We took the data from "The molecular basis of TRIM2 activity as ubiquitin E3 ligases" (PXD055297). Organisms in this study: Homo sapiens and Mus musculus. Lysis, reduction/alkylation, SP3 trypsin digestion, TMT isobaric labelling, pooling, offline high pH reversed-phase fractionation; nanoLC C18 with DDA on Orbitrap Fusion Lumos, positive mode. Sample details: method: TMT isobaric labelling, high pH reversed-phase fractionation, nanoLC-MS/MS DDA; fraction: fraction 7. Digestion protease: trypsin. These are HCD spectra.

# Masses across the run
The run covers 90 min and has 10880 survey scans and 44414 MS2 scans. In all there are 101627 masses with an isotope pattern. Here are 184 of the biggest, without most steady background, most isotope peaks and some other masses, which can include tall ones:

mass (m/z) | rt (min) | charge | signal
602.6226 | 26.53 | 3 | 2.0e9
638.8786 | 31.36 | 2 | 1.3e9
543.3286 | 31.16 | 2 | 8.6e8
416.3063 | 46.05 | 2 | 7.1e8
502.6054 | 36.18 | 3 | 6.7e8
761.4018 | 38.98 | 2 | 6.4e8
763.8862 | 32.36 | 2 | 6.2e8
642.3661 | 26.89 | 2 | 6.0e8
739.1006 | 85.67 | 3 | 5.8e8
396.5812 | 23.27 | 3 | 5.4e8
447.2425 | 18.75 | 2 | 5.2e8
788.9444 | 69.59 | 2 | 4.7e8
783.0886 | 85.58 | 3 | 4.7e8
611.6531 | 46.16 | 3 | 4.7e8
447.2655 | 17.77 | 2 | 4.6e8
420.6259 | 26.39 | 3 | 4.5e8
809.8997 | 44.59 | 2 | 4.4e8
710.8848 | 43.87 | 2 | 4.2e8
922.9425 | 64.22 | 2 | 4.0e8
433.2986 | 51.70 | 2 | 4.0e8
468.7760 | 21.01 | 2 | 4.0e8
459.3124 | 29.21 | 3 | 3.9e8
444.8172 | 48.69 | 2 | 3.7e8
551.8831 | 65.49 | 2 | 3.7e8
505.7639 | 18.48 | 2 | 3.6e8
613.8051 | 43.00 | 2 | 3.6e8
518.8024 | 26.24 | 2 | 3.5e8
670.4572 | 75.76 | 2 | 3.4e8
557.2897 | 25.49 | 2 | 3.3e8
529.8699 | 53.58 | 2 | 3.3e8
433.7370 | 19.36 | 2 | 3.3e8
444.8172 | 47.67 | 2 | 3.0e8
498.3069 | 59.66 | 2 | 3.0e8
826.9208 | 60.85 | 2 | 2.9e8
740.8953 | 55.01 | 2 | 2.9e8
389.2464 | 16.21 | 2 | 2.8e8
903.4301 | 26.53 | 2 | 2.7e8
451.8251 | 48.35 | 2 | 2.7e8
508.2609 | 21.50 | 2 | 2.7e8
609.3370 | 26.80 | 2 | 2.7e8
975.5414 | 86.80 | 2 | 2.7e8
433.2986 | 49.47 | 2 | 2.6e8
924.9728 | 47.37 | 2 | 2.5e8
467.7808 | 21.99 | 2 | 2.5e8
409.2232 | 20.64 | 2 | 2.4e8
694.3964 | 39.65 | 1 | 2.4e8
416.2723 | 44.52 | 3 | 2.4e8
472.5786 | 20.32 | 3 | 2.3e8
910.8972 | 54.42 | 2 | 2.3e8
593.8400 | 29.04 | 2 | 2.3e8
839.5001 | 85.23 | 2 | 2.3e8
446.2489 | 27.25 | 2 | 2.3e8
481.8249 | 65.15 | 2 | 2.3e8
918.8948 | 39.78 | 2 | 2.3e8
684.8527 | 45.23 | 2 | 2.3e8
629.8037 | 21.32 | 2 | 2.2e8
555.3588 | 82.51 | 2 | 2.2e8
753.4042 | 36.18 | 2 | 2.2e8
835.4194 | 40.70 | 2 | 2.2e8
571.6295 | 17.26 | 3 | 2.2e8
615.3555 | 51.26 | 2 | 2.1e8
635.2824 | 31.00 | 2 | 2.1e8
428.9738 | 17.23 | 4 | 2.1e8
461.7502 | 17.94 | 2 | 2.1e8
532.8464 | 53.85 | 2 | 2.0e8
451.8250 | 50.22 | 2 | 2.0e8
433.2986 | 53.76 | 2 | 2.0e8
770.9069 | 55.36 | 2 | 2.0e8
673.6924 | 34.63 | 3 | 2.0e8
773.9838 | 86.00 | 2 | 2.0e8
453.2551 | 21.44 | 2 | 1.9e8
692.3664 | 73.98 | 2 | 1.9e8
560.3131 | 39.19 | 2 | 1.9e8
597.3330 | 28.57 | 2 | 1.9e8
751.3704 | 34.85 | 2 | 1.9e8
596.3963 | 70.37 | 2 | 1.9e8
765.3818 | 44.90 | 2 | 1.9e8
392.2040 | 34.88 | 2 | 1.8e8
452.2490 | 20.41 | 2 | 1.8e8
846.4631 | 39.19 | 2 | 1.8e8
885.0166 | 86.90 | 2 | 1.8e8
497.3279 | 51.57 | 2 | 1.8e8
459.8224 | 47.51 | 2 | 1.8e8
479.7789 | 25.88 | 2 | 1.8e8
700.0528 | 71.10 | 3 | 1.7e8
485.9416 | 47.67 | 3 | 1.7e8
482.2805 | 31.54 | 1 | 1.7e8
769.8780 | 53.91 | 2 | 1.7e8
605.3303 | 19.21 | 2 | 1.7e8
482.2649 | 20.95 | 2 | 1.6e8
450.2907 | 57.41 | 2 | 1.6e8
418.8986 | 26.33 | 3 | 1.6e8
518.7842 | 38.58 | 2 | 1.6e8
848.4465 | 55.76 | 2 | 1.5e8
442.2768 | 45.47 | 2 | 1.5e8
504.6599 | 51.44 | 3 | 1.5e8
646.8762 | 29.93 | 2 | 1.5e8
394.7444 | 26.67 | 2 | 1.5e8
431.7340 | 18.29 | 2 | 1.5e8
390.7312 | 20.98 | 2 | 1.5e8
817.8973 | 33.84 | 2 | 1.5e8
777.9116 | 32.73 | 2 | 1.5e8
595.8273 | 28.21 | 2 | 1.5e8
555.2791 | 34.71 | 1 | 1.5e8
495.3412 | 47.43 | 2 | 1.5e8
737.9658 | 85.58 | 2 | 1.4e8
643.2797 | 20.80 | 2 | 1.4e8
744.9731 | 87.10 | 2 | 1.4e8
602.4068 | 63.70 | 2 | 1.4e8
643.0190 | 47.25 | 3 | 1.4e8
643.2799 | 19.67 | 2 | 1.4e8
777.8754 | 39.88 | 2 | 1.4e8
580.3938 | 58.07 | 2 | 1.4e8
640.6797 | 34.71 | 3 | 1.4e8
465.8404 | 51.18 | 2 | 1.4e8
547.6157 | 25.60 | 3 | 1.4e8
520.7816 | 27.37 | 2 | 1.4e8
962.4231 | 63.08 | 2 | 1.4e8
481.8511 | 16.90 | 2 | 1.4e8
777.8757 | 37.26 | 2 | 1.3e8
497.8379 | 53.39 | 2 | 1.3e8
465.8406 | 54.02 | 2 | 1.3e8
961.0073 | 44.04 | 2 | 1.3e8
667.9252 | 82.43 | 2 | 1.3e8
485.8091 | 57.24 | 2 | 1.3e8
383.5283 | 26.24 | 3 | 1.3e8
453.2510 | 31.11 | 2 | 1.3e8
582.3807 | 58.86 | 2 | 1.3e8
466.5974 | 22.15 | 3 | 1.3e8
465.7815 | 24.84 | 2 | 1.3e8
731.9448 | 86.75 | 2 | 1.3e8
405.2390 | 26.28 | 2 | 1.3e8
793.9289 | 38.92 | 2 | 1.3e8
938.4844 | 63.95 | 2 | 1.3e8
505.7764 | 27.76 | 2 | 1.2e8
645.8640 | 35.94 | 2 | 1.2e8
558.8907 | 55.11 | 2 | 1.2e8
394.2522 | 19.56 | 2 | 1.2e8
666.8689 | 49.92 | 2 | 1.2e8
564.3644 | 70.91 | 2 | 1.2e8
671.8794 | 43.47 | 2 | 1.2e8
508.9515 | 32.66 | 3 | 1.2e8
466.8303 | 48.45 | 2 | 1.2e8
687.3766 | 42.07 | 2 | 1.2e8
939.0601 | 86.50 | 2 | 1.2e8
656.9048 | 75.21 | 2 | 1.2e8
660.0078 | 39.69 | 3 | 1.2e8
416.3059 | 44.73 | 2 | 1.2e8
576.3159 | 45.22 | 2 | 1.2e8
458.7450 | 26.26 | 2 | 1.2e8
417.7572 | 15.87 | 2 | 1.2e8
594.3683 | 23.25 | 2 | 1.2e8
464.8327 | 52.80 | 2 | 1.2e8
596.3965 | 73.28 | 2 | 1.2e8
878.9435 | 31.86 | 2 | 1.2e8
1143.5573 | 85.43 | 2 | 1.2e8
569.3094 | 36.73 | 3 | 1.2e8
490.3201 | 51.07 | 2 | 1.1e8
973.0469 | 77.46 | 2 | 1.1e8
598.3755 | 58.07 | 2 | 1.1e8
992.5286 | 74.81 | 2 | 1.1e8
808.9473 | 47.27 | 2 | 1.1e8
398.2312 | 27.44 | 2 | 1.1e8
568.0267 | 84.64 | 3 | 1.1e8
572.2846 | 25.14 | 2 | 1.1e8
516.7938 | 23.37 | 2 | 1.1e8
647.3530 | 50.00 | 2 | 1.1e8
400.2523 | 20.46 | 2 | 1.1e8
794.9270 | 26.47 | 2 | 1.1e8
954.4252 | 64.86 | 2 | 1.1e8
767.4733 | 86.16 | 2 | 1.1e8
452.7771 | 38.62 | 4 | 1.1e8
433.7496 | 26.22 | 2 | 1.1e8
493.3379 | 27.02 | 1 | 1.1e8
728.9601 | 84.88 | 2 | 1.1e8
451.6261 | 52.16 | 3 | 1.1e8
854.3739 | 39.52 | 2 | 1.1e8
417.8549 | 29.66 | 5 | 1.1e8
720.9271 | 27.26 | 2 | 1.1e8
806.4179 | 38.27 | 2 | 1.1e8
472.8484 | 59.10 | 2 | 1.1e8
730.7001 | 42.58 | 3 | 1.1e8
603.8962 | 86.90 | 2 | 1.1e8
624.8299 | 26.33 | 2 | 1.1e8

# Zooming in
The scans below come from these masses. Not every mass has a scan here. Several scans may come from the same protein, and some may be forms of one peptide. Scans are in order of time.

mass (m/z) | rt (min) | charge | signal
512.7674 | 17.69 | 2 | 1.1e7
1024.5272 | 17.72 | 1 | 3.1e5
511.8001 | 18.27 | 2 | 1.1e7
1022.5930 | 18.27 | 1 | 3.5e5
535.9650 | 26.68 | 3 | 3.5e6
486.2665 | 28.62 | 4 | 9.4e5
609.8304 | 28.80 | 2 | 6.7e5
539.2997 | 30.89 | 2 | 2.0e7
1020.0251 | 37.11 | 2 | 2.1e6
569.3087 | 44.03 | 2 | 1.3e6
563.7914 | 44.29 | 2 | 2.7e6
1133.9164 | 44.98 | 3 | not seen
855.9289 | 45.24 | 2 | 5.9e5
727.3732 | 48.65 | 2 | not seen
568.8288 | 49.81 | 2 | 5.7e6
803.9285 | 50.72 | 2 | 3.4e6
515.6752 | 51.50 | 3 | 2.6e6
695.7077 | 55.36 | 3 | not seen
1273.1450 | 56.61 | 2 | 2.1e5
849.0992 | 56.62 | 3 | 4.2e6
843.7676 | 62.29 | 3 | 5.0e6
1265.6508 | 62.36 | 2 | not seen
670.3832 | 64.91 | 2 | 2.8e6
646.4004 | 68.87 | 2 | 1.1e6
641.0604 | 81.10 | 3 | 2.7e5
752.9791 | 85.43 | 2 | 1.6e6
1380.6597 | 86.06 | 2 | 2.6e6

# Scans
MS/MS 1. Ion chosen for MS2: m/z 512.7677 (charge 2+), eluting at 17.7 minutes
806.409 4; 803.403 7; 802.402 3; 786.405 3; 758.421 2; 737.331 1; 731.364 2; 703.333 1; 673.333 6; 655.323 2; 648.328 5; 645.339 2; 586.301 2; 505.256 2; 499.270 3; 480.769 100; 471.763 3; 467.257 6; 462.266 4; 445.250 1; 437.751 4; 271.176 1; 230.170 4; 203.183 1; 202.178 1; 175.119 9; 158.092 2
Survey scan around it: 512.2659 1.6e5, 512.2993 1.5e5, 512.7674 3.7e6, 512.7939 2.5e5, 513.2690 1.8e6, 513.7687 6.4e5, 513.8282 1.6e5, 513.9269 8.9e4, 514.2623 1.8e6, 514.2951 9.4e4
Peptide: [TMT6plex]-M[Oxidation]GESSLR - strong
Protein: SWI/SNF-related matrix-associated actin-dependent regulator of chromatin subfamily A member 5 (Smarca5, Q91ZW3) (or a close relative)
Peak assignments: 175.119 = y1, 462.266 = y4, 648.328 = y6, 737.331 = b5, 158.092 = y1-NH3, 271.176 = y2-NH3, 499.270 = b3-CH4SO, 586.301 = b4-CH4SO, 673.333 = b5-CH4SO, 480.769 = precursor-CH4SO(2+), 230.170 = intact tag

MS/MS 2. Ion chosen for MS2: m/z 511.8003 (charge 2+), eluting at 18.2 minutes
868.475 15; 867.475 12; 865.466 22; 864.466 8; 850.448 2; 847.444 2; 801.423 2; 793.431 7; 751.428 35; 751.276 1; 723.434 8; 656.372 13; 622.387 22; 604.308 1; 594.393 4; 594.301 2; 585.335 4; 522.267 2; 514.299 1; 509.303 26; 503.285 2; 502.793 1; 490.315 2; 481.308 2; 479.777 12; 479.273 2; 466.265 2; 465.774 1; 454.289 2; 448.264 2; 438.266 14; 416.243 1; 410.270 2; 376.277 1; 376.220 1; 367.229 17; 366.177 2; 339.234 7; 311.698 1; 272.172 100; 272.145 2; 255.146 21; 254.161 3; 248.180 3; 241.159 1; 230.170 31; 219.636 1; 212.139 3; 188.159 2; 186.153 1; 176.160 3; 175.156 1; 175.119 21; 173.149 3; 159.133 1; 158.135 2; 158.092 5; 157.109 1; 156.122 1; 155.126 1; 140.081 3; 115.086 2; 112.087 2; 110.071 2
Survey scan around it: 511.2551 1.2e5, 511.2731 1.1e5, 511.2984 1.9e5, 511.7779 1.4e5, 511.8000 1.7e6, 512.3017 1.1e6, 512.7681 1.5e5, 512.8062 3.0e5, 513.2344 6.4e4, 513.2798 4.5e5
Peptide: [TMT6plex]-HAALEPR - very strong
Protein: Aconitate hydratase, mitochondrial (Aco2, Q99KI0)
Peak assignments: 175.119 = y1, 272.172 = y2, 514.299 = y4, 585.335 = y5, 656.372 = y6, 367.229 = b1, 438.266 = b2, 509.303 = b3, 622.387 = b4, 311.698 = b4(2+), 751.428 = b5, 376.220 = b5(2+), 157.109 = y1-H2O, 158.092 = y1-NH3, 254.161 = y2-H2O, 255.146 = y2-NH3, 339.234 = a1, 410.270 = a2, 481.308 = a3, 594.393 = a4, 723.434 = a5, 502.793 = precursor-H2O(2+), 503.285 = precursor-NH3(2+), 110.071 = imm H, 112.087 = imm R-NH3, 230.170 = intact tag

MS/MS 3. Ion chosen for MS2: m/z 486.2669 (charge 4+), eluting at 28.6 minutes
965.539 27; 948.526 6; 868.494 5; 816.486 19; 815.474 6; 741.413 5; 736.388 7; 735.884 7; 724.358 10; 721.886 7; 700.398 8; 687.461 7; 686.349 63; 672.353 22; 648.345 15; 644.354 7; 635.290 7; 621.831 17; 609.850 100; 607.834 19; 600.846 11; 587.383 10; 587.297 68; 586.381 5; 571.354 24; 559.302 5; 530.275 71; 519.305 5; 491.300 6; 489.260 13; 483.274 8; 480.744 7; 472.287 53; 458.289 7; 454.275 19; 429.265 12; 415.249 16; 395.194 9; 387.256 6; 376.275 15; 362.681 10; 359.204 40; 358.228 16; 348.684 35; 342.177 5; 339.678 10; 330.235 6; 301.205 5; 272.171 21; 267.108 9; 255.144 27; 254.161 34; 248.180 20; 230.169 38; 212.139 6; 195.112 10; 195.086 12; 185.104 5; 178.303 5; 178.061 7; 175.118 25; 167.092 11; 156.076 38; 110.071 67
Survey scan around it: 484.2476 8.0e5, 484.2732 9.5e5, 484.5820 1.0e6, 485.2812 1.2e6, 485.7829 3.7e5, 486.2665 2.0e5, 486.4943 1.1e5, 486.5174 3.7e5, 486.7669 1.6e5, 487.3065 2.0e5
Peptide: [TMT6plex]-QGDGHPRPPAEVLSPR - very strong
Protein: Beta-1,3-N-acetylglucosaminyltransferase lunatic fringe (Lfng, O09010)
Peak assignments: 175.118 = y1, 272.171 = y2, 359.204 = y3, 472.287 = y4, 571.354 = y5, 700.398 = y6, 868.494 = y8, 965.539 = y9, 483.274 = y9(2+), 609.850 = y11(2+), 358.228 = b1, 415.249 = b2, 530.275 = b3, 587.297 = b4, 724.358 = b5, 362.681 = b5(2+), 489.260 = b7(2+), 621.831 = b10(2+), 686.349 = b11(2+), 735.884 = b12(2+), 254.161 = y2-H2O, 255.144 = y2-NH3, 342.177 = y3-NH3, 454.275 = y4-H2O, 600.846 = y11-H2O(2+), 480.744 = b7-NH3(2+), 330.235 = a1, 387.256 = a2, 559.302 = a4, 167.092 = internal-GH-CO, 195.086 = internal-GH, 195.112 = internal-PP, 395.194 = internal-PPAE, 519.305 = internal-PRPPA, 648.345 = internal-PRPPAE, 110.071 = imm H, 230.169 = intact tag, 736.388 = b12(2+) 13C

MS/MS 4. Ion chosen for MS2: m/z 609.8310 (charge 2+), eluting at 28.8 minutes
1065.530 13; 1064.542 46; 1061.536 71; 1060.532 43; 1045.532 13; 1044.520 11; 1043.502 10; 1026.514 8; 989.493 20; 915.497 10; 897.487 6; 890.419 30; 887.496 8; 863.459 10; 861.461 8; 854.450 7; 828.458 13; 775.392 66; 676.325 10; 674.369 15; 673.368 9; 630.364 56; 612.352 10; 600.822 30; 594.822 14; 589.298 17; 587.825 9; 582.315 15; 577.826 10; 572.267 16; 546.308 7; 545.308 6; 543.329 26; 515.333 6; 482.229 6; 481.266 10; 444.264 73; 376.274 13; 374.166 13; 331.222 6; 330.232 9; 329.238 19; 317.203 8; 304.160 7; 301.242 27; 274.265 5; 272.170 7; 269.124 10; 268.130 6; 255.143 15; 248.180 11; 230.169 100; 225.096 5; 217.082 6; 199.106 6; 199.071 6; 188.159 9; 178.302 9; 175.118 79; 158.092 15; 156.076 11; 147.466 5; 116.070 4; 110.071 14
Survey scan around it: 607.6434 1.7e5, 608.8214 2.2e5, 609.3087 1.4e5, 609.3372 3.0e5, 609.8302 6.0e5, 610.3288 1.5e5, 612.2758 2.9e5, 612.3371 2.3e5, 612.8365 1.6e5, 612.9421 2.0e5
Peptide: [TMT6plex]-VDVSPTSQ[Deamidated]R - very strong
Protein: Aconitate hydratase, mitochondrial (Aco2, Q99KI0)
Peak assignments: 175.118 = y1, 304.160 = y2, 589.298 = y5, 676.325 = y6, 775.392 = y7, 890.419 = y8, 329.238 = b1, 444.264 = b2, 543.329 = b3, 630.364 = b4, 828.458 = b6, 915.497 = b7, 158.092 = y1-NH3, 374.166 = y3-NH3, 572.267 = y5-NH3, 612.352 = b4-H2O, 897.487 = b7-H2O, 301.242 = a1, 515.333 = a3, 887.496 = a7, 600.822 = precursor-H2O(2+), 199.071 = internal-SQ[Deamidated]-H2O, 199.106 = internal-PT, 217.082 = internal-SQ[Deamidated], 230.169 = intact tag

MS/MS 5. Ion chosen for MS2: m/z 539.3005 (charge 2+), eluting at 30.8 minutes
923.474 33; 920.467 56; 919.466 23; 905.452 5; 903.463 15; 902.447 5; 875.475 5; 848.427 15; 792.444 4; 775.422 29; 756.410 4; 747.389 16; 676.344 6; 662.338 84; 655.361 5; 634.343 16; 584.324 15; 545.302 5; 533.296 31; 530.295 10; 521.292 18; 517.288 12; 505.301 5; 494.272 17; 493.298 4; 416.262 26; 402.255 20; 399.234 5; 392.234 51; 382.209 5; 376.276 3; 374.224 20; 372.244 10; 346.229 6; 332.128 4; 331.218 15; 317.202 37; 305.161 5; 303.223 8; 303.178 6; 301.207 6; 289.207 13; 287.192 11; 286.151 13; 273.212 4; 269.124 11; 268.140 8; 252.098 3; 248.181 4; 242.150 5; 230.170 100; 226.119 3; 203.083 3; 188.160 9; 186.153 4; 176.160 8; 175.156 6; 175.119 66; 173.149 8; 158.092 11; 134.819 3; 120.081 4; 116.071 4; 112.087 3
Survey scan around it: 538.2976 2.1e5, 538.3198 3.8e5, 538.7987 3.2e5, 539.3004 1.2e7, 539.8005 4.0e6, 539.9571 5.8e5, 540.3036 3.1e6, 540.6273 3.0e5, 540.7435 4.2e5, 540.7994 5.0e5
Peptide: [TMT6plex]-TAMELQR - very strong
Protein: SWI/SNF-related matrix-associated actin-dependent regulator of chromatin subfamily A member 5 (Smarca5, Q91ZW3)
Peak assignments: 175.119 = y1, 303.178 = y2, 416.262 = y3, 545.302 = y4, 676.344 = y5, 747.389 = y6, 331.218 = b1, 402.255 = b2, 533.296 = b3, 662.338 = b4, 775.422 = b5, 158.092 = y1-NH3, 286.151 = y2-NH3, 399.234 = y3-NH3, 303.223 = a1, 505.301 = a3, 634.343 = a4, 530.295 = precursor-H2O(2+), 332.128 = internal-AME, 112.087 = imm R-NH3, 230.170 = intact tag

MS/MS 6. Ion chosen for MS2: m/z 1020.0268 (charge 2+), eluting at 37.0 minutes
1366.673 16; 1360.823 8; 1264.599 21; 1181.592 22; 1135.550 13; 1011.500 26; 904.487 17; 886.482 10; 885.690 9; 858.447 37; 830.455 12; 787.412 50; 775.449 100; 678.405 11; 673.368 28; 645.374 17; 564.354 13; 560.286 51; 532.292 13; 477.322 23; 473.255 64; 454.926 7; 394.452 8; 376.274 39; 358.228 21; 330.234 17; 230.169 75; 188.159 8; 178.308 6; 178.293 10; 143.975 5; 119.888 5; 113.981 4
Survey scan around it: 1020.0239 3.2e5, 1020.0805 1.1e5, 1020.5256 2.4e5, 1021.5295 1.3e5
Peptide: [TMT6plex]-QDSINAYNEPNSTK[TMT6plex] - very strong
Protein: SWI/SNF-related matrix-associated actin-dependent regulator of chromatin subfamily A member 5 (Smarca5, Q91ZW3)
Peak assignments: 376.274 = y1, 477.322 = y2, 564.354 = y3, 775.449 = y5, 904.487 = y6, 1181.592 = y8, 1366.673 = y10, 358.228 = b1, 473.255 = b2, 560.286 = b3, 673.368 = b4, 787.412 = b5, 858.447 = b6, 1135.550 = b8, 1264.599 = b9, 886.482 = y6-H2O, 330.234 = a1, 532.292 = a3, 645.374 = a4, 830.455 = a6, 1011.500 = precursor-NH3(2+), 230.169 = intact tag

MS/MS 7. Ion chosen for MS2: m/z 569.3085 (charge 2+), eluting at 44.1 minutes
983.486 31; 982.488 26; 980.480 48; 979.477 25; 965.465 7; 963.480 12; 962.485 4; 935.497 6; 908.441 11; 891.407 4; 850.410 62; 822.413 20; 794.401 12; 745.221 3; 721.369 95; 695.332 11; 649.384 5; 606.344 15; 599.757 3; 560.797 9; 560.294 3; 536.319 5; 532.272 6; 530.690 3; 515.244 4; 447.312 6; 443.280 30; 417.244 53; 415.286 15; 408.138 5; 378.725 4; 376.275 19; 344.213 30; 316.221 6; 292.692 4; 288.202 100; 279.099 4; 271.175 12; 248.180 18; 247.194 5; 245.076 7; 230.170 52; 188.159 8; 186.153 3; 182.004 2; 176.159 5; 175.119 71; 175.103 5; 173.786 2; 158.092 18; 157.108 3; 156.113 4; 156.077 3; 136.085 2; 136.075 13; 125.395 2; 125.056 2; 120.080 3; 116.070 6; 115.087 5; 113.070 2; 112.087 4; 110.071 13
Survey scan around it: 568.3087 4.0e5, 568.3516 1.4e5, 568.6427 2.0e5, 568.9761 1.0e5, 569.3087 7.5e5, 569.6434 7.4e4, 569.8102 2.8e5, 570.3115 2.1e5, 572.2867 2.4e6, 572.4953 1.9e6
Peptide: [TMT6plex]-NVYDELR - very strong
Protein: SWI/SNF-related matrix-associated actin-dependent regulator of chromatin subfamily A member 5 (Smarca5, Q91ZW3)
Peak assignments: 175.119 = y1, 288.202 = y2, 417.244 = y3, 532.272 = y4, 695.332 = y5, 794.401 = y6, 344.213 = b1, 443.280 = b2, 606.344 = b3, 721.369 = b4, 850.410 = b5, 157.108 = y1-H2O, 158.092 = y1-NH3, 271.175 = y2-NH3, 515.244 = y4-NH3, 316.221 = a1, 415.286 = a2, 822.413 = a5, 560.797 = precursor-NH3(2+), 245.076 = internal-DE, 279.099 = internal-YD, 408.138 = internal-YDE, 112.087 = imm R-NH3, 136.075 = imm Y, 230.170 = intact tag

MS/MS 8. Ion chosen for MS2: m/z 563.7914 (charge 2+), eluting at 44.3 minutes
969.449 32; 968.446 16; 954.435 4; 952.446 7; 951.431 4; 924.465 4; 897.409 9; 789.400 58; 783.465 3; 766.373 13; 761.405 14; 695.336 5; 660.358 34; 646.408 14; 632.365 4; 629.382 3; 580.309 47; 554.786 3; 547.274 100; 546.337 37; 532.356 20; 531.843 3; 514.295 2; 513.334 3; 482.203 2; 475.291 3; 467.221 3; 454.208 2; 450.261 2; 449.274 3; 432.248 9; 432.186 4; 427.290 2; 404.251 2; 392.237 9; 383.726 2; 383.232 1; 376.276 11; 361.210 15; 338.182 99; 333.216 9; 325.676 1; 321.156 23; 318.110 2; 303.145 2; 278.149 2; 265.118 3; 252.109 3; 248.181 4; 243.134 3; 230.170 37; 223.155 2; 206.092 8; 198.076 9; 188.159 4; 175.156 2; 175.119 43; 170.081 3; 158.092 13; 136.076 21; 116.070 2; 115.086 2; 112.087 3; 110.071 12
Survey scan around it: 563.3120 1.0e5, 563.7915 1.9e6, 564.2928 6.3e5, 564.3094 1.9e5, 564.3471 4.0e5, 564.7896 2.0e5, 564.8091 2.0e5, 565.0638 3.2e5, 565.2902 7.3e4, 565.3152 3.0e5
Peptide: [TMT6plex]-MADIEYR - very strong
Protein: Replication factor C subunit 5 (Rfc5, Q9D0F6)
Peak assignments: 175.119 = y1, 338.182 = y2, 467.221 = y3, 580.309 = y4, 695.336 = y5, 766.373 = y6, 361.210 = b1, 432.248 = b2, 547.274 = b3, 660.358 = b4, 789.400 = b5, 158.092 = y1-NH3, 321.156 = y2-NH3, 333.216 = a1, 404.251 = a2, 632.365 = a4, 761.405 = a5, 554.786 = precursor-H2O(2+), 243.134 = internal-IE, 112.087 = imm R-NH3, 136.076 = imm Y, 230.170 = intact tag

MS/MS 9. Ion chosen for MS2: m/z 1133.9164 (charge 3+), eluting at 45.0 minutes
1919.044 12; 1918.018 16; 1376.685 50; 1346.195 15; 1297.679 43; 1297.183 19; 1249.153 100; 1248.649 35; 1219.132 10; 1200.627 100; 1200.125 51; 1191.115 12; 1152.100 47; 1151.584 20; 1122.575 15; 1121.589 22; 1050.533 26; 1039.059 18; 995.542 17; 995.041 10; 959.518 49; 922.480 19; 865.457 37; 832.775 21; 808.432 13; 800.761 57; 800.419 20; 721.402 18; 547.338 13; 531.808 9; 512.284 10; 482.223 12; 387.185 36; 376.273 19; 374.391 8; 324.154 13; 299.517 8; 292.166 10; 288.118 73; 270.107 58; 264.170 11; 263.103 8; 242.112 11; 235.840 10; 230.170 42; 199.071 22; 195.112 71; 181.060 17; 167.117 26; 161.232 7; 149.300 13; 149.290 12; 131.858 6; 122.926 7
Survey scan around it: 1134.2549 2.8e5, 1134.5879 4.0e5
Peptide: [Acetyl]-SSAVEPPPPPPPESAPSK[TMT6plex]PSAAGAGGSSSGNK[TMT6plex] - very strong
Protein: SWI/SNF-related matrix-associated actin-dependent regulator of chromatin subfamily A member 5 (Smarca5, Q91ZW3)
Peak assignments: 376.273 = y1, 547.338 = y3, 721.402 = y5, 808.432 = y6, 865.457 = y7, 922.480 = y8, 1050.533 = y10, 1121.589 = y11, 1376.685 = y14, 1918.018 = y17, 959.518 = y17(2+), 995.041 = y18(2+), 1151.584 = y21(2+), 1200.125 = y22(2+), 1248.649 = y23(2+), 1297.183 = y24(2+), 288.118 = b3, 387.185 = b4, 1191.115 = y22-H2O(2+), 199.071 = b2-H2O, 270.107 = b3-H2O, 167.117 = internal-PP-CO, 195.112 = internal-PP, 292.166 = internal-PPP, 324.154 = internal-EPP, 482.223 = internal-PPESA, 230.170 = intact tag, 995.542 = y18(2+) 13C, 1200.627 = y22(2+) 13C, 1249.153 = y23(2+) 13C, 1297.679 = y24(2+) 13C

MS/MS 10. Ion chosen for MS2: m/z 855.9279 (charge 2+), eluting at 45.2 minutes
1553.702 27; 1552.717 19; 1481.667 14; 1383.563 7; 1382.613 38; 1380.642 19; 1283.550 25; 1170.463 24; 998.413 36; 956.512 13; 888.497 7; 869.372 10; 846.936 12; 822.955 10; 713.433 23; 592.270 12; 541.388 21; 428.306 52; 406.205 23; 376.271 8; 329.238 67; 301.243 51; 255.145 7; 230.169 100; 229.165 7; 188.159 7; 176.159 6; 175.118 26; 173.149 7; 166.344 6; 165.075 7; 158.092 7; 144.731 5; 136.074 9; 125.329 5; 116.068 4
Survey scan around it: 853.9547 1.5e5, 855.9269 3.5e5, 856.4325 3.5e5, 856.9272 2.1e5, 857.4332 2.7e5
Peptide: [TMT6plex]-VVIGDENYGEGSSR - very strong
Protein: Aconitate hydratase, mitochondrial (Aco2, Q99KI0)
Peak assignments: 175.118 = y1, 406.205 = y4, 592.270 = y6, 869.372 = y8, 998.413 = y9, 1170.463 = y11, 1283.550 = y12, 1382.613 = y13, 329.238 = b1, 428.306 = b2, 541.388 = b3, 713.433 = b5, 956.512 = b7, 158.092 = y1-NH3, 301.243 = a1, 136.074 = imm Y, 230.169 = intact tag

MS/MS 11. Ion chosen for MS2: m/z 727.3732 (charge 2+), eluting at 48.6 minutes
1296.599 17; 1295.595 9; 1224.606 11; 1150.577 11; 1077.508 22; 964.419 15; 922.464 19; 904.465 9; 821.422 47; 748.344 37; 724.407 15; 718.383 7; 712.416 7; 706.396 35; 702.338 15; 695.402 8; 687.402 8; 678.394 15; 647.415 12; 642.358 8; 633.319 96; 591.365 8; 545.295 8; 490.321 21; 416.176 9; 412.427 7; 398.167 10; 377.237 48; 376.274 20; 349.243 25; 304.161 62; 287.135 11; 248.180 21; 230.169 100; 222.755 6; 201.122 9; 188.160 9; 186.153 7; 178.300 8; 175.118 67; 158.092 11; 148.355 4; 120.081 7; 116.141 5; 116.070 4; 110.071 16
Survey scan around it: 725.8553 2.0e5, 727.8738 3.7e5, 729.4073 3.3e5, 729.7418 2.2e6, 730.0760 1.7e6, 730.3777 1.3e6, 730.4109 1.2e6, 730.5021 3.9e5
Peptide: [TMT6plex]-FITDN[Deamidated]TVEER - very strong
Protein: SWI/SNF-related matrix-associated actin-dependent regulator of chromatin subfamily A member 5 (Smarca5, Q91ZW3)
Peak assignments: 175.118 = y1, 304.161 = y2, 633.319 = y5, 748.344 = y6, 964.419 = y8, 1077.508 = y9, 377.237 = b1, 490.321 = b2, 591.365 = b3, 706.396 = b4, 821.422 = b5, 922.464 = b6, 1150.577 = b8, 158.092 = y1-NH3, 287.135 = y2-NH3, 416.176 = y3-NH3, 904.465 = b6-H2O, 349.243 = a1, 201.122 = internal-TV, 120.081 = imm F, 230.169 = intact tag

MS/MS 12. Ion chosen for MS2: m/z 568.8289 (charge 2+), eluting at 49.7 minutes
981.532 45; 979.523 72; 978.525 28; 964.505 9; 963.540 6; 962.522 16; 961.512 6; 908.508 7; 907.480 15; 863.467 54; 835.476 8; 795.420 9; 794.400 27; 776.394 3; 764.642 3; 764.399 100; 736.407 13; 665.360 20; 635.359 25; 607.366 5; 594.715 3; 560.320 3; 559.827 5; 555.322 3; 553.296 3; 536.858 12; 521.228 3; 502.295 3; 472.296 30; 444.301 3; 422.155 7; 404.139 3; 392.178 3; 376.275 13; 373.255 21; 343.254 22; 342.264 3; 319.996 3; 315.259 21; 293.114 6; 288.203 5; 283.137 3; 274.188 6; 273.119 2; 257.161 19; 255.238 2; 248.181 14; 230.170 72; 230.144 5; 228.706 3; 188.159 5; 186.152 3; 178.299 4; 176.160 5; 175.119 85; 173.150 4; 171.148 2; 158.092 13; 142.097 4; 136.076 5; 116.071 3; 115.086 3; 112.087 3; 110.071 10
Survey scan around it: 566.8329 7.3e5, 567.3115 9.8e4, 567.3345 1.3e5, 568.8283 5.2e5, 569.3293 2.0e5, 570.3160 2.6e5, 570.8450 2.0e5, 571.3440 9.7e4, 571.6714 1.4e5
Peptide: [TMT6plex]-IEYEVVR - very strong
Protein: Multifunctional protein CAD (Cad, B2RQC6) (or a close relative)
Peak assignments: 175.119 = y1, 274.188 = y2, 373.255 = y3, 502.295 = y4, 665.360 = y5, 794.400 = y6, 343.254 = b1, 472.296 = b2, 635.359 = b3, 764.399 = b4, 863.467 = b5, 158.092 = y1-NH3, 257.161 = y2-NH3, 776.394 = y6-H2O, 315.259 = a1, 444.301 = a2, 607.366 = a3, 736.407 = a4, 835.476 = a5, 559.827 = precursor-H2O(2+), 560.320 = precursor-NH3(2+), 293.114 = internal-EY, 392.178 = internal-YEV, 422.155 = internal-EYE, 112.087 = imm R-NH3, 136.076 = imm Y, 230.170 = intact tag

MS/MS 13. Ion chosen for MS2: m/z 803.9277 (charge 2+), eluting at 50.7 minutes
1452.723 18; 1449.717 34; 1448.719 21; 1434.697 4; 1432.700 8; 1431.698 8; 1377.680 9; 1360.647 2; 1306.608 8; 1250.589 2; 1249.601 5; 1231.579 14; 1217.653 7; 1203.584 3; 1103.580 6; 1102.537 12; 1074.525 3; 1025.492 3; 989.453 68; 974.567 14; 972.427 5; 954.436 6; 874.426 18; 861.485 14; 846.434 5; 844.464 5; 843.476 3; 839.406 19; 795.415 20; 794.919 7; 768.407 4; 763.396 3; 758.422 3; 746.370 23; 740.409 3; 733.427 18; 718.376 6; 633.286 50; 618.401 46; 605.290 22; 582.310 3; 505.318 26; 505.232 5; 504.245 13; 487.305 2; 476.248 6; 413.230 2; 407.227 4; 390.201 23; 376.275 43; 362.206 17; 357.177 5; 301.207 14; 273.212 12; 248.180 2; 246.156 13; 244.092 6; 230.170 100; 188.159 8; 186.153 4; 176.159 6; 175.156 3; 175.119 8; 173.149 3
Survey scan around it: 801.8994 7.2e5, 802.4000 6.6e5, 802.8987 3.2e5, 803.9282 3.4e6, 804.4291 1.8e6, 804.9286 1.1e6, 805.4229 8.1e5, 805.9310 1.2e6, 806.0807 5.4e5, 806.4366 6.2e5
Peptide: [TMT6plex]-C[Carbamidomethyl]NELQDIEK[TMT6plex] - very strong
Protein: SWI/SNF-related matrix-associated actin-dependent regulator of chromatin subfamily A member 5 (Smarca5, Q91ZW3) (or a close relative)
Peak assignments: 376.275 = y1, 505.318 = y2, 618.401 = y3, 733.427 = y4, 861.485 = y5, 974.567 = y6, 1217.653 = y8, 390.201 = b1, 504.245 = b2, 633.286 = b3, 746.370 = b4, 874.426 = b5, 989.453 = b6, 1102.537 = b7, 1231.579 = b8, 487.305 = y2-H2O, 843.476 = y5-H2O, 844.464 = y5-NH3, 972.427 = b6-NH3, 362.206 = a1, 476.248 = a2, 605.290 = a3, 718.376 = a4, 846.434 = a5, 1203.584 = a8, 794.919 = precursor-H2O(2+), 795.415 = precursor-NH3(2+), 244.092 = internal-NE, 357.177 = internal-NEL, 230.170 = intact tag

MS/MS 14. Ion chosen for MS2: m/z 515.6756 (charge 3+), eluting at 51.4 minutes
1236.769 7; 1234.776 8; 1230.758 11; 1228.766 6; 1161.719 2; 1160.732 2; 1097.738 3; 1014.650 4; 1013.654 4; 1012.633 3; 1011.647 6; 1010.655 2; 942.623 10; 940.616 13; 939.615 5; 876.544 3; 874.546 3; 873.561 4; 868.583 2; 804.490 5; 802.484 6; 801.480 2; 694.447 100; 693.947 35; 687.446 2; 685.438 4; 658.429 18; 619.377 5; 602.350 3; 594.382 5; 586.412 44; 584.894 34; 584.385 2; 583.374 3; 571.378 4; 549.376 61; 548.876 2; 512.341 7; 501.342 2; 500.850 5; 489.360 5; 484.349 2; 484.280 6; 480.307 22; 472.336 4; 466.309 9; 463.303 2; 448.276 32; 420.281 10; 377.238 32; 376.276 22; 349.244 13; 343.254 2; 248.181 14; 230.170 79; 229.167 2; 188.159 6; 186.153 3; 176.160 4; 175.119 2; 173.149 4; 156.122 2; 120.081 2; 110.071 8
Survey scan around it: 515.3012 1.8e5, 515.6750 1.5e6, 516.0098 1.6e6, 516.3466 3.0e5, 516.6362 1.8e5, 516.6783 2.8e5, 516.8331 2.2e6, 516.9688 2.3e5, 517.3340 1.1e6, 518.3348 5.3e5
Peptide: [TMT6plex]-FAPGK[TMT6plex]PLK[TMT6plex] - very strong
Protein: Aconitate hydratase, mitochondrial (Aco2, Q99KI0)
Peak assignments: 376.276 = y1, 489.360 = y2, 586.412 = y3, 472.336 = y4(2+), 500.850 = y5(2+), 1097.738 = y6, 549.376 = y6(2+), 584.894 = y7(2+), 377.238 = b1, 448.276 = b2, 602.350 = b4, 480.307 = b5(2+), 349.244 = a1, 420.281 = a2, 512.341 = internal-PGK[TMT6plex], 583.374 = internal-APGK[TMT6plex], 120.081 = imm F, 230.170 = intact tag

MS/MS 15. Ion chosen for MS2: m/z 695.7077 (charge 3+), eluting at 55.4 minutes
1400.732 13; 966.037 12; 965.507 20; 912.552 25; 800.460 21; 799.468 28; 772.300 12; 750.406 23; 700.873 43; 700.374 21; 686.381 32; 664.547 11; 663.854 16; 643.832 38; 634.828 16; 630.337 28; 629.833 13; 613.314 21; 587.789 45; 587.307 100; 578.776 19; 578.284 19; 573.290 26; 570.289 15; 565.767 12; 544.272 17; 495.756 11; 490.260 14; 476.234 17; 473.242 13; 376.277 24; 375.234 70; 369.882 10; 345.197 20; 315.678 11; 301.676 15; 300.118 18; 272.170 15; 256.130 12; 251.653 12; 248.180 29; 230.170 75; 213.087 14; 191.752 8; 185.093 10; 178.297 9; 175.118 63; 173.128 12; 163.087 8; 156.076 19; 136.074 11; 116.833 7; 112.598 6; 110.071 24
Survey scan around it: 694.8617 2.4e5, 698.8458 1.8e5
Peptide: [TMT6plex]-DREPGTSNSLLVPDSLR - very strong
Protein: Transducin-like enhancer protein 1 (TLE1, Q04724, Homo sapiens)
Peak assignments: 175.118 = y1, 375.234 = y3, 490.260 = y4, 587.307 = y5, 686.381 = y6, 799.468 = y7, 912.552 = y8, 345.197 = b1, 630.337 = b3, 315.678 = b3(2+), 643.832 = b10(2+), 700.374 = b11(2+), 473.242 = y4-NH3, 570.289 = y5-NH3, 613.314 = b3-NH3, 578.284 = b9-H2O(2+), 578.776 = b9-NH3(2+), 634.828 = b10-H2O(2+), 185.093 = internal-PD-CO, 213.087 = internal-PD, 256.130 = internal-PGT, 300.118 = internal-PDS, 230.170 = intact tag

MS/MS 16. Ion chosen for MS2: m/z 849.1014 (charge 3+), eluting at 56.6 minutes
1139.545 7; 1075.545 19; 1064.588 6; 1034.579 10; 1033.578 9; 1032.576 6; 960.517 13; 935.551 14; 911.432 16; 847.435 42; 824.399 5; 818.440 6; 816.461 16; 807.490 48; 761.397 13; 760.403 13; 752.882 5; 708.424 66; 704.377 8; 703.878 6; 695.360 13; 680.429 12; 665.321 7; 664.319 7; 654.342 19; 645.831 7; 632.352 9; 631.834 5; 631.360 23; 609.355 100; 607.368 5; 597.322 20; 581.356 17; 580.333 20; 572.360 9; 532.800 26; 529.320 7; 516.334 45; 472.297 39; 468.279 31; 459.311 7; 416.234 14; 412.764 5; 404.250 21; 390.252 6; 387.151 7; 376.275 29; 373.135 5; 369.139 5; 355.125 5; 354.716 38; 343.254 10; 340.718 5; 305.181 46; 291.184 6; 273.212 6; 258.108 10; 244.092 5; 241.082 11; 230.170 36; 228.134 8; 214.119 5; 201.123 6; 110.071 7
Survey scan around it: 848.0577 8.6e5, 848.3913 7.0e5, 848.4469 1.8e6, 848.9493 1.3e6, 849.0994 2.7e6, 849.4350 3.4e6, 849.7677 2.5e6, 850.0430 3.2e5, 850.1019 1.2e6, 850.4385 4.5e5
Peptide: [TMT6plex]-LEHVVQEENVDISEDGM[Oxidation]K[TMT6plex] - very strong
Protein: Replication factor C subunit 5 (Rfc5, Q9D0F6)
Peak assignments: 376.275 = y1, 580.333 = y3, 695.360 = y4, 824.399 = y5, 911.432 = y6, 1139.545 = y8, 343.254 = b1, 472.297 = b2, 609.355 = b3, 305.181 = b3(2+), 708.424 = b4, 354.716 = b4(2+), 807.490 = b5, 404.250 = b5(2+), 935.551 = b6, 468.279 = b6(2+), 1064.588 = b7, 532.800 = b7(2+), 597.322 = b8(2+), 654.342 = b9(2+), 703.878 = b10(2+), 761.397 = b11(2+), 459.311 = y2-CH4SO, 516.334 = y3-CH4SO, 631.360 = y4-CH4SO, 760.403 = y5-CH4SO, 847.435 = y6-CH4SO, 960.517 = y7-CH4SO, 1075.545 = y8-CH4SO, 645.831 = b9-NH3(2+), 752.882 = b11-NH3(2+), 581.356 = a3, 680.429 = a4, 201.123 = internal-IS, 214.119 = internal-NV, 228.134 = internal-VQ, 244.092 = internal-EN, 258.108 = internal-QE, 355.125 = internal-EEN-H2O, 369.139 = internal-QEE-H2O, 373.135 = internal-EEN, 387.151 = internal-QEE, 110.071 = imm H, 230.170 = intact tag, 704.377 = b10(2+) 13C

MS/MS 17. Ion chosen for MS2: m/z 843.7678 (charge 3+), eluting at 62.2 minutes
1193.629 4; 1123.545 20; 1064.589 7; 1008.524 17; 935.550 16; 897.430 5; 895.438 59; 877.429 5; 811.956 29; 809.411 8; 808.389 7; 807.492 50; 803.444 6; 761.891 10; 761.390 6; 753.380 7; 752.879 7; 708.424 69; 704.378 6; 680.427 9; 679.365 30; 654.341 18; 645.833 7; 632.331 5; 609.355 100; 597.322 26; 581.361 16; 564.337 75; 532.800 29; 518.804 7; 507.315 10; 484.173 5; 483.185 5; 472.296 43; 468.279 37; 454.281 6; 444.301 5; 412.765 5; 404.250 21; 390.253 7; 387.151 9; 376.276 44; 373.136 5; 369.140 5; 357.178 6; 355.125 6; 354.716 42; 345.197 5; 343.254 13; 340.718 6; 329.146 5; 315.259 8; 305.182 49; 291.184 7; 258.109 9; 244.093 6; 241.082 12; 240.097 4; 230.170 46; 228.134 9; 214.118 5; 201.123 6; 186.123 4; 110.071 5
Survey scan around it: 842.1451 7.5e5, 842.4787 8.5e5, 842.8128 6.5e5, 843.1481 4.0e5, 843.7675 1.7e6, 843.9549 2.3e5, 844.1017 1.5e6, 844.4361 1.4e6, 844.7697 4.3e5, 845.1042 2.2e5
Relative to scan 16, the neutral mass is about 16.00 Da lighter. Recurring here: that scan's b6, b6(2+), b7, b7(2+), b8(2+), b9(2+), b11(2+) and y1. Shifted by that mass: scan 16's y3 to 564.337, y4 to 679.365, y6 to 895.438, y8 to 1123.545.
Peptide: [TMT6plex]-LEHVVQEENVDISEDGMK[TMT6plex] - very strong
Protein: Replication factor C subunit 5 (Rfc5, Q9D0F6)
Peak assignments: 376.276 = y1, 507.315 = y2, 564.337 = y3, 679.365 = y4, 895.438 = y6, 1008.524 = y7, 1123.545 = y8, 343.254 = b1, 472.296 = b2, 609.355 = b3, 305.182 = b3(2+), 708.424 = b4, 354.716 = b4(2+), 807.492 = b5, 404.250 = b5(2+), 935.550 = b6, 468.279 = b6(2+), 1064.589 = b7, 532.800 = b7(2+), 1193.629 = b8, 597.322 = b8(2+), 654.341 = b9(2+), 761.390 = b11(2+), 877.429 = y6-H2O, 645.833 = b9-NH3(2+), 752.879 = b11-NH3(2+), 809.411 = b12-NH3(2+), 315.259 = a1, 444.301 = a2, 581.361 = a3, 680.427 = a4, 186.123 = internal-NV-CO, 201.123 = internal-IS, 214.118 = internal-NV, 228.134 = internal-VQ, 240.097 = internal-QE-H2O, 244.093 = internal-EN, 258.109 = internal-QE, 329.146 = internal-NVD, 355.125 = internal-EEN-H2O, 357.178 = internal-VQE, 369.140 = internal-QEE-H2O, 373.136 = internal-EEN, 387.151 = internal-QEE, 110.071 = imm H, 230.170 = intact tag, 753.380 = b11-NH3(2+) 13C, 761.891 = b11(2+) 13C

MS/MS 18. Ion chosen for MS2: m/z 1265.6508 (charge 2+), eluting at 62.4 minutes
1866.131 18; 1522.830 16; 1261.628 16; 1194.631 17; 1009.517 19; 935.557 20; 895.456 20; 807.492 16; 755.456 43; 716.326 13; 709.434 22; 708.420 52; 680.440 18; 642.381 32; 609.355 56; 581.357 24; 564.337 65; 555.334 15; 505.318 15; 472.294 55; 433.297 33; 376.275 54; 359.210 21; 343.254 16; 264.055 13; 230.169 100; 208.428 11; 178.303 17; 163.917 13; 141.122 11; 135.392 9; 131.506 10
Peptide: [TMT6plex]-LEHVVQEENVDISEDGMK[TMT6plex] with an M+1 precursor - very strong
Protein: Replication factor C subunit 5 (Rfc5, Q9D0F6)
Peak assignments: 376.275 = y1, 564.337 = y3, 343.254 = b1, 472.294 = b2, 609.355 = b3, 708.420 = b4, 807.492 = b5, 935.557 = b6, 581.357 = a3, 230.169 = intact tag

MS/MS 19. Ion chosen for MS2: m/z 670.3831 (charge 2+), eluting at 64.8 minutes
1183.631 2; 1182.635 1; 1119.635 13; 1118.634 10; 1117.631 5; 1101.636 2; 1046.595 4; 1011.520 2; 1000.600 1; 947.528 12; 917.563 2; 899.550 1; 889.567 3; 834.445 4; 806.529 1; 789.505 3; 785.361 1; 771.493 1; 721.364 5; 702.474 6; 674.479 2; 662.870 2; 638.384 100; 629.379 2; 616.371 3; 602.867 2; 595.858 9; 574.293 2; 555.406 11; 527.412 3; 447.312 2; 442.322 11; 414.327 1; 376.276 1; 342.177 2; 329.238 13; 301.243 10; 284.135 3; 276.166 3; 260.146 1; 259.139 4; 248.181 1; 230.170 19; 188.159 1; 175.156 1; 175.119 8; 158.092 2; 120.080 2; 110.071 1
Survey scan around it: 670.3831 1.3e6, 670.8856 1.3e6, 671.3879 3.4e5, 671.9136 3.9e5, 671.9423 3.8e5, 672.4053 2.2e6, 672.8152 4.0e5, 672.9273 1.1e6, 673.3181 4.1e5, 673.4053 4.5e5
Peptide: [TMT6plex]-VLIFSQM[Oxidation]TR - very strong
Protein: SWI/SNF-related matrix-associated actin-dependent regulator of chromatin subfamily A member 5 (Smarca5, Q91ZW3) (or a close relative)
Peak assignments: 175.119 = y1, 276.166 = y2, 785.361 = y6, 1011.520 = y8, 329.238 = b1, 442.322 = b2, 555.406 = b3, 702.474 = b4, 789.505 = b5, 917.563 = b6, 158.092 = y1-NH3, 259.139 = y2-NH3, 574.293 = y5-CH4SO, 721.364 = y6-CH4SO, 834.445 = y7-CH4SO, 947.528 = y8-CH4SO, 771.493 = b5-H2O, 899.550 = b6-H2O, 1000.600 = b7-CH4SO, 1046.595 = b7-H2O, 301.243 = a1, 414.327 = a2, 527.412 = a3, 674.479 = a4, 889.567 = a6, 638.384 = precursor-CH4SO(2+), 120.080 = imm F, 230.170 = intact tag

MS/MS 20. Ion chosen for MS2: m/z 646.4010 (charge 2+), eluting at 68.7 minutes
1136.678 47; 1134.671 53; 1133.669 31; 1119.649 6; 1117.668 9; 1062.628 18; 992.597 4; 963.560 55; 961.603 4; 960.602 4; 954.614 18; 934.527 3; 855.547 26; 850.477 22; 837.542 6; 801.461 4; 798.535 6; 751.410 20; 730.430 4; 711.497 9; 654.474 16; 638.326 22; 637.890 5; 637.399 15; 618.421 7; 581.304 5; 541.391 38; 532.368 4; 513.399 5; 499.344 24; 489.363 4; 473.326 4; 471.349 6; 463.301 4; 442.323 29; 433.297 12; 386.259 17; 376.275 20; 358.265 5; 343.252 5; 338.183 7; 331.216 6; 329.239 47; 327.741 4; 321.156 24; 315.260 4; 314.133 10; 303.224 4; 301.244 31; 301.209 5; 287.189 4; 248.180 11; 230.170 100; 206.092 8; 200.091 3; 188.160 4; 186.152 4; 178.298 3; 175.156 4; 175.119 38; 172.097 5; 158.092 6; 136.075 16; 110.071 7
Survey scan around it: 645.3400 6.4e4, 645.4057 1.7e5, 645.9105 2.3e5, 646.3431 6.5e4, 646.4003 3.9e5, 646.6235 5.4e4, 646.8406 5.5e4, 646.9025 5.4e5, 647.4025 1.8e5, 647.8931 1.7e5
Peptide: [TMT6plex]-VLVLGSGVYR - very strong
Protein: Multifunctional protein CAD (Cad, B2RQC6)
Peak assignments: 175.119 = y1, 338.183 = y2, 581.304 = y5, 638.326 = y6, 751.410 = y7, 850.477 = y8, 963.560 = y9, 329.239 = b1, 442.323 = b2, 541.391 = b3, 654.474 = b4, 711.497 = b5, 798.535 = b6, 855.547 = b7, 954.614 = b8, 158.092 = y1-NH3, 321.156 = y2-NH3, 837.542 = b7-H2O, 301.244 = a1, 513.399 = a3, 637.399 = precursor-H2O(2+), 637.890 = precursor-NH3(2+), 136.075 = imm Y, 230.170 = intact tag

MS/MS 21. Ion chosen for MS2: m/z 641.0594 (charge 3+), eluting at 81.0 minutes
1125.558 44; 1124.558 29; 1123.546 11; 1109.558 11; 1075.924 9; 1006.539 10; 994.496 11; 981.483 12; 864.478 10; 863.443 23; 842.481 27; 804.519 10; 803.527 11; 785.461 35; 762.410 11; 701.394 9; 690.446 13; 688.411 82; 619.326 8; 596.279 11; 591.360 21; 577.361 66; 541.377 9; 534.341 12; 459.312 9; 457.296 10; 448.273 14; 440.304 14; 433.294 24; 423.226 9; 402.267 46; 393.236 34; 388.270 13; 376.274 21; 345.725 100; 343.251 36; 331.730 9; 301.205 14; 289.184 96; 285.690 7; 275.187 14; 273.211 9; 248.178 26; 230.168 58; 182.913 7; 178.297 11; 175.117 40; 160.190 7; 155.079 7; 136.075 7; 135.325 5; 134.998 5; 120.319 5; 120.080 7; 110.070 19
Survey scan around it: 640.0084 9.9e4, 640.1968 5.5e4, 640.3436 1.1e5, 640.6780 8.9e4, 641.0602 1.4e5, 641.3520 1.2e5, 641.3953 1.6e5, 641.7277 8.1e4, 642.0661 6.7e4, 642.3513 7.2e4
Peptide: [TMT6plex]-LPHLLLYGPPGTGK[TMT6plex] - very strong
Protein: Replication factor C subunit 5 (Rfc5, Q9D0F6)
Peak assignments: 376.274 = y1, 433.294 = y2, 534.341 = y3, 591.360 = y4, 688.411 = y5, 785.461 = y6, 393.236 = y6(2+), 842.481 = y7, 343.251 = b1, 440.304 = b2, 577.361 = b3, 289.184 = b3(2+), 690.446 = b4, 345.725 = b4(2+), 803.527 = b5, 402.267 = b5(2+), 155.079 = internal-GP, 110.070 = imm H, 136.075 = imm Y, 230.168 = intact tag

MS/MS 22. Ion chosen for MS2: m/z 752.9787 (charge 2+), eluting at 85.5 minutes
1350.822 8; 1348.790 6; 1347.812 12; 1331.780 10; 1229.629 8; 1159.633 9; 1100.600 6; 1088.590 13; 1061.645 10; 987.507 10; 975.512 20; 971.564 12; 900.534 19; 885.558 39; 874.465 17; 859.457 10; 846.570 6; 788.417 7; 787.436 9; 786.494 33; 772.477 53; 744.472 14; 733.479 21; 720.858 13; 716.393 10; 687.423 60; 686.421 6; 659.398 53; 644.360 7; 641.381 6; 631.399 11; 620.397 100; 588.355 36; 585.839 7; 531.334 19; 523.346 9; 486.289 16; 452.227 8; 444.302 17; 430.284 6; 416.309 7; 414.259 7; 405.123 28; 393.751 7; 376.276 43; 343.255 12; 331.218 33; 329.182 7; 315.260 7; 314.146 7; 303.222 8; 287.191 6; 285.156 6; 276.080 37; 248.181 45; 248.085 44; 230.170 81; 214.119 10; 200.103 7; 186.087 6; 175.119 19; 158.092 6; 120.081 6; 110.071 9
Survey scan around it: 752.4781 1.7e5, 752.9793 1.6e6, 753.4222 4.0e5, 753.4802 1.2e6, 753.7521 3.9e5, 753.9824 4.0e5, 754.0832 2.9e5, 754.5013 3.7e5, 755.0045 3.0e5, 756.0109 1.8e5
Peptide: [TMT6plex]-TISQIIPFK[TMT6plex] - very strong
Protein: Ribosomal L1 domain-containing protein 1 (Rsl1d1, Q8BVY0)
Peak assignments: 376.276 = y1, 523.346 = y2, 620.397 = y3, 733.479 = y4, 846.570 = y5, 1061.645 = y7, 331.218 = b1, 444.302 = b2, 531.334 = b3, 659.398 = b4, 772.477 = b5, 885.558 = b6, 641.381 = b4-H2O, 303.222 = a1, 416.309 = a2, 631.399 = a4, 744.472 = precursor-NH3(2+), 329.182 = internal-ISQ, 120.081 = imm F, 230.170 = intact tag

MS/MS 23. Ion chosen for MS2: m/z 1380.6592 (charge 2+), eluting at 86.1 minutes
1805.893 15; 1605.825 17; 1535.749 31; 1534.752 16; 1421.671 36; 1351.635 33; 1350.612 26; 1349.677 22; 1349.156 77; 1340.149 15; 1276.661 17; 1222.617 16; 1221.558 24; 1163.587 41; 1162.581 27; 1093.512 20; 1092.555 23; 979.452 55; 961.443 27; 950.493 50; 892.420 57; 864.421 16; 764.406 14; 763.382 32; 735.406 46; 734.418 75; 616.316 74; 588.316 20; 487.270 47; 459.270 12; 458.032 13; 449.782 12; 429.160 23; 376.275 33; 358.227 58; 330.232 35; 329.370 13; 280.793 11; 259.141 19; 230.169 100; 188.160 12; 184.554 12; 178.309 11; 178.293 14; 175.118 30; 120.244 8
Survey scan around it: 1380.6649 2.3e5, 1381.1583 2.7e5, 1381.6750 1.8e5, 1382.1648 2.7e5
Peptide: [TMT6plex]-QEEFESIEEALPDTDVLYM[Oxidation]TR - very strong
Protein: Multifunctional protein CAD (Cad, B2RQC6)
Peak assignments: 175.118 = y1, 358.227 = b1, 487.270 = b2, 616.316 = b3, 763.382 = b4, 892.420 = b5, 979.452 = b6, 1092.555 = b7, 1350.612 = b9, 1421.671 = b10, 1534.752 = b11, 259.141 = y2-NH3, 734.418 = y6-CH4SO, 950.493 = y8-CH4SO, 961.443 = b6-H2O, 330.232 = a1, 459.270 = a2, 588.316 = a3, 429.160 = internal-PDTD, 230.169 = intact tag

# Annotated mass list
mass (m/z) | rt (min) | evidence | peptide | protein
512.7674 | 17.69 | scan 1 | [TMT6plex]-M[Oxidation]GESSLR | Smarca5 (or a close relative)
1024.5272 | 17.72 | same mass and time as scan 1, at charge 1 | [TMT6plex]-M[Oxidation]GESSLR | Smarca5 (or a close relative)
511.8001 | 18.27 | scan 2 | [TMT6plex]-HAALEPR | Aco2
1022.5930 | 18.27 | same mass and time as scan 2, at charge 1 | [TMT6plex]-HAALEPR | Aco2
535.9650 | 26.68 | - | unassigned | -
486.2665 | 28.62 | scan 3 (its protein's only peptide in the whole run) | [TMT6plex]-QGDGHPRPPAEVLSPR | Lfng (rests on one peptide)
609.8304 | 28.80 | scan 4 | [TMT6plex]-VDVSPTSQ[Deamidated]R | Aco2
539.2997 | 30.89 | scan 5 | [TMT6plex]-TAMELQR | Smarca5
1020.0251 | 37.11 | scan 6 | [TMT6plex]-QDSINAYNEPNSTK[TMT6plex] | Smarca5
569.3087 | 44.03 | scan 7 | [TMT6plex]-NVYDELR | Smarca5
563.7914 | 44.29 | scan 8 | [TMT6plex]-MADIEYR | Rfc5
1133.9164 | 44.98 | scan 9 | [Acetyl]-SSAVEPPPPPPPESAPSK[TMT6plex]PSAAGAGGSSSGNK[TMT6plex] | Smarca5
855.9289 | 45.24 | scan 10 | [TMT6plex]-VVIGDENYGEGSSR | Aco2
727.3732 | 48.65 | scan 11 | [TMT6plex]-FITDN[Deamidated]TVEER | Smarca5
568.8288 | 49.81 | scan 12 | [TMT6plex]-IEYEVVR | Cad (or a close relative)
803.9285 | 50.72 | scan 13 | [TMT6plex]-C[Carbamidomethyl]NELQDIEK[TMT6plex] | Smarca5 (or a close relative)
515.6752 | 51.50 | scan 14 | [TMT6plex]-FAPGK[TMT6plex]PLK[TMT6plex] | Aco2
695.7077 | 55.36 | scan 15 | [TMT6plex]-DREPGTSNSLLVPDSLR | TLE1
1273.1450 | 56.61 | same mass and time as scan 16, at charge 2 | [TMT6plex]-LEHVVQEENVDISEDGM[Oxidation]K[TMT6plex] | Rfc5
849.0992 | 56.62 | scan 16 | [TMT6plex]-LEHVVQEENVDISEDGM[Oxidation]K[TMT6plex] | Rfc5
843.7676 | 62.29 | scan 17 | [TMT6plex]-LEHVVQEENVDISEDGMK[TMT6plex] | Rfc5
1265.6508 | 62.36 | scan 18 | [TMT6plex]-LEHVVQEENVDISEDGMK[TMT6plex] with an M+1 precursor | Rfc5
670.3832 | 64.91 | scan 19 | [TMT6plex]-VLIFSQM[Oxidation]TR | Smarca5 (or a close relative)
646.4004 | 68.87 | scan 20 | [TMT6plex]-VLVLGSGVYR | Cad
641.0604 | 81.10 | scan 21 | [TMT6plex]-LPHLLLYGPPGTGK[TMT6plex] | Rfc5
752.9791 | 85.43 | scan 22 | [TMT6plex]-TISQIIPFK[TMT6plex] | Rsl1d1
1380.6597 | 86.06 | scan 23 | [TMT6plex]-QEEFESIEEALPDTDVLYM[Oxidation]TR | Cad

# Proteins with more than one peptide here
- Scans 1, 5, 6, 7, 9, 11, 13 and 19: 8 peptides of SWI/SNF-related matrix-associated actin-dependent regulator of chromatin subfamily A member 5 (Smarca5, Q91ZW3). These scans cover residues 2-33, 501-509, 538-551, 606-615, 694-700, 890-898, 967-973 and 992-998 of its 1051 residues. 3 of the peptides could also come from a close relative.
- Scans 2, 4, 10 and 14: 4 peptides of Aconitate hydratase, mitochondrial (Aco2, Q99KI0). These scans cover residues 556-564, 658-671, 673-679 and 732-739 of its 780 residues.
- Scans 8, 16, 17, 18 and 21: 3 peptides of Replication factor C subunit 5 (Rfc5, Q9D0F6). These scans cover residues 52-65, 185-202 and 304-310 of its 339 residues.
- Scans 12, 20 and 23: 3 peptides of Multifunctional protein CAD (Cad, B2RQC6). These scans cover residues 600-606, 935-944 and 2126-2146 of its 2225 residues. 1 of the peptides could also come from a close relative.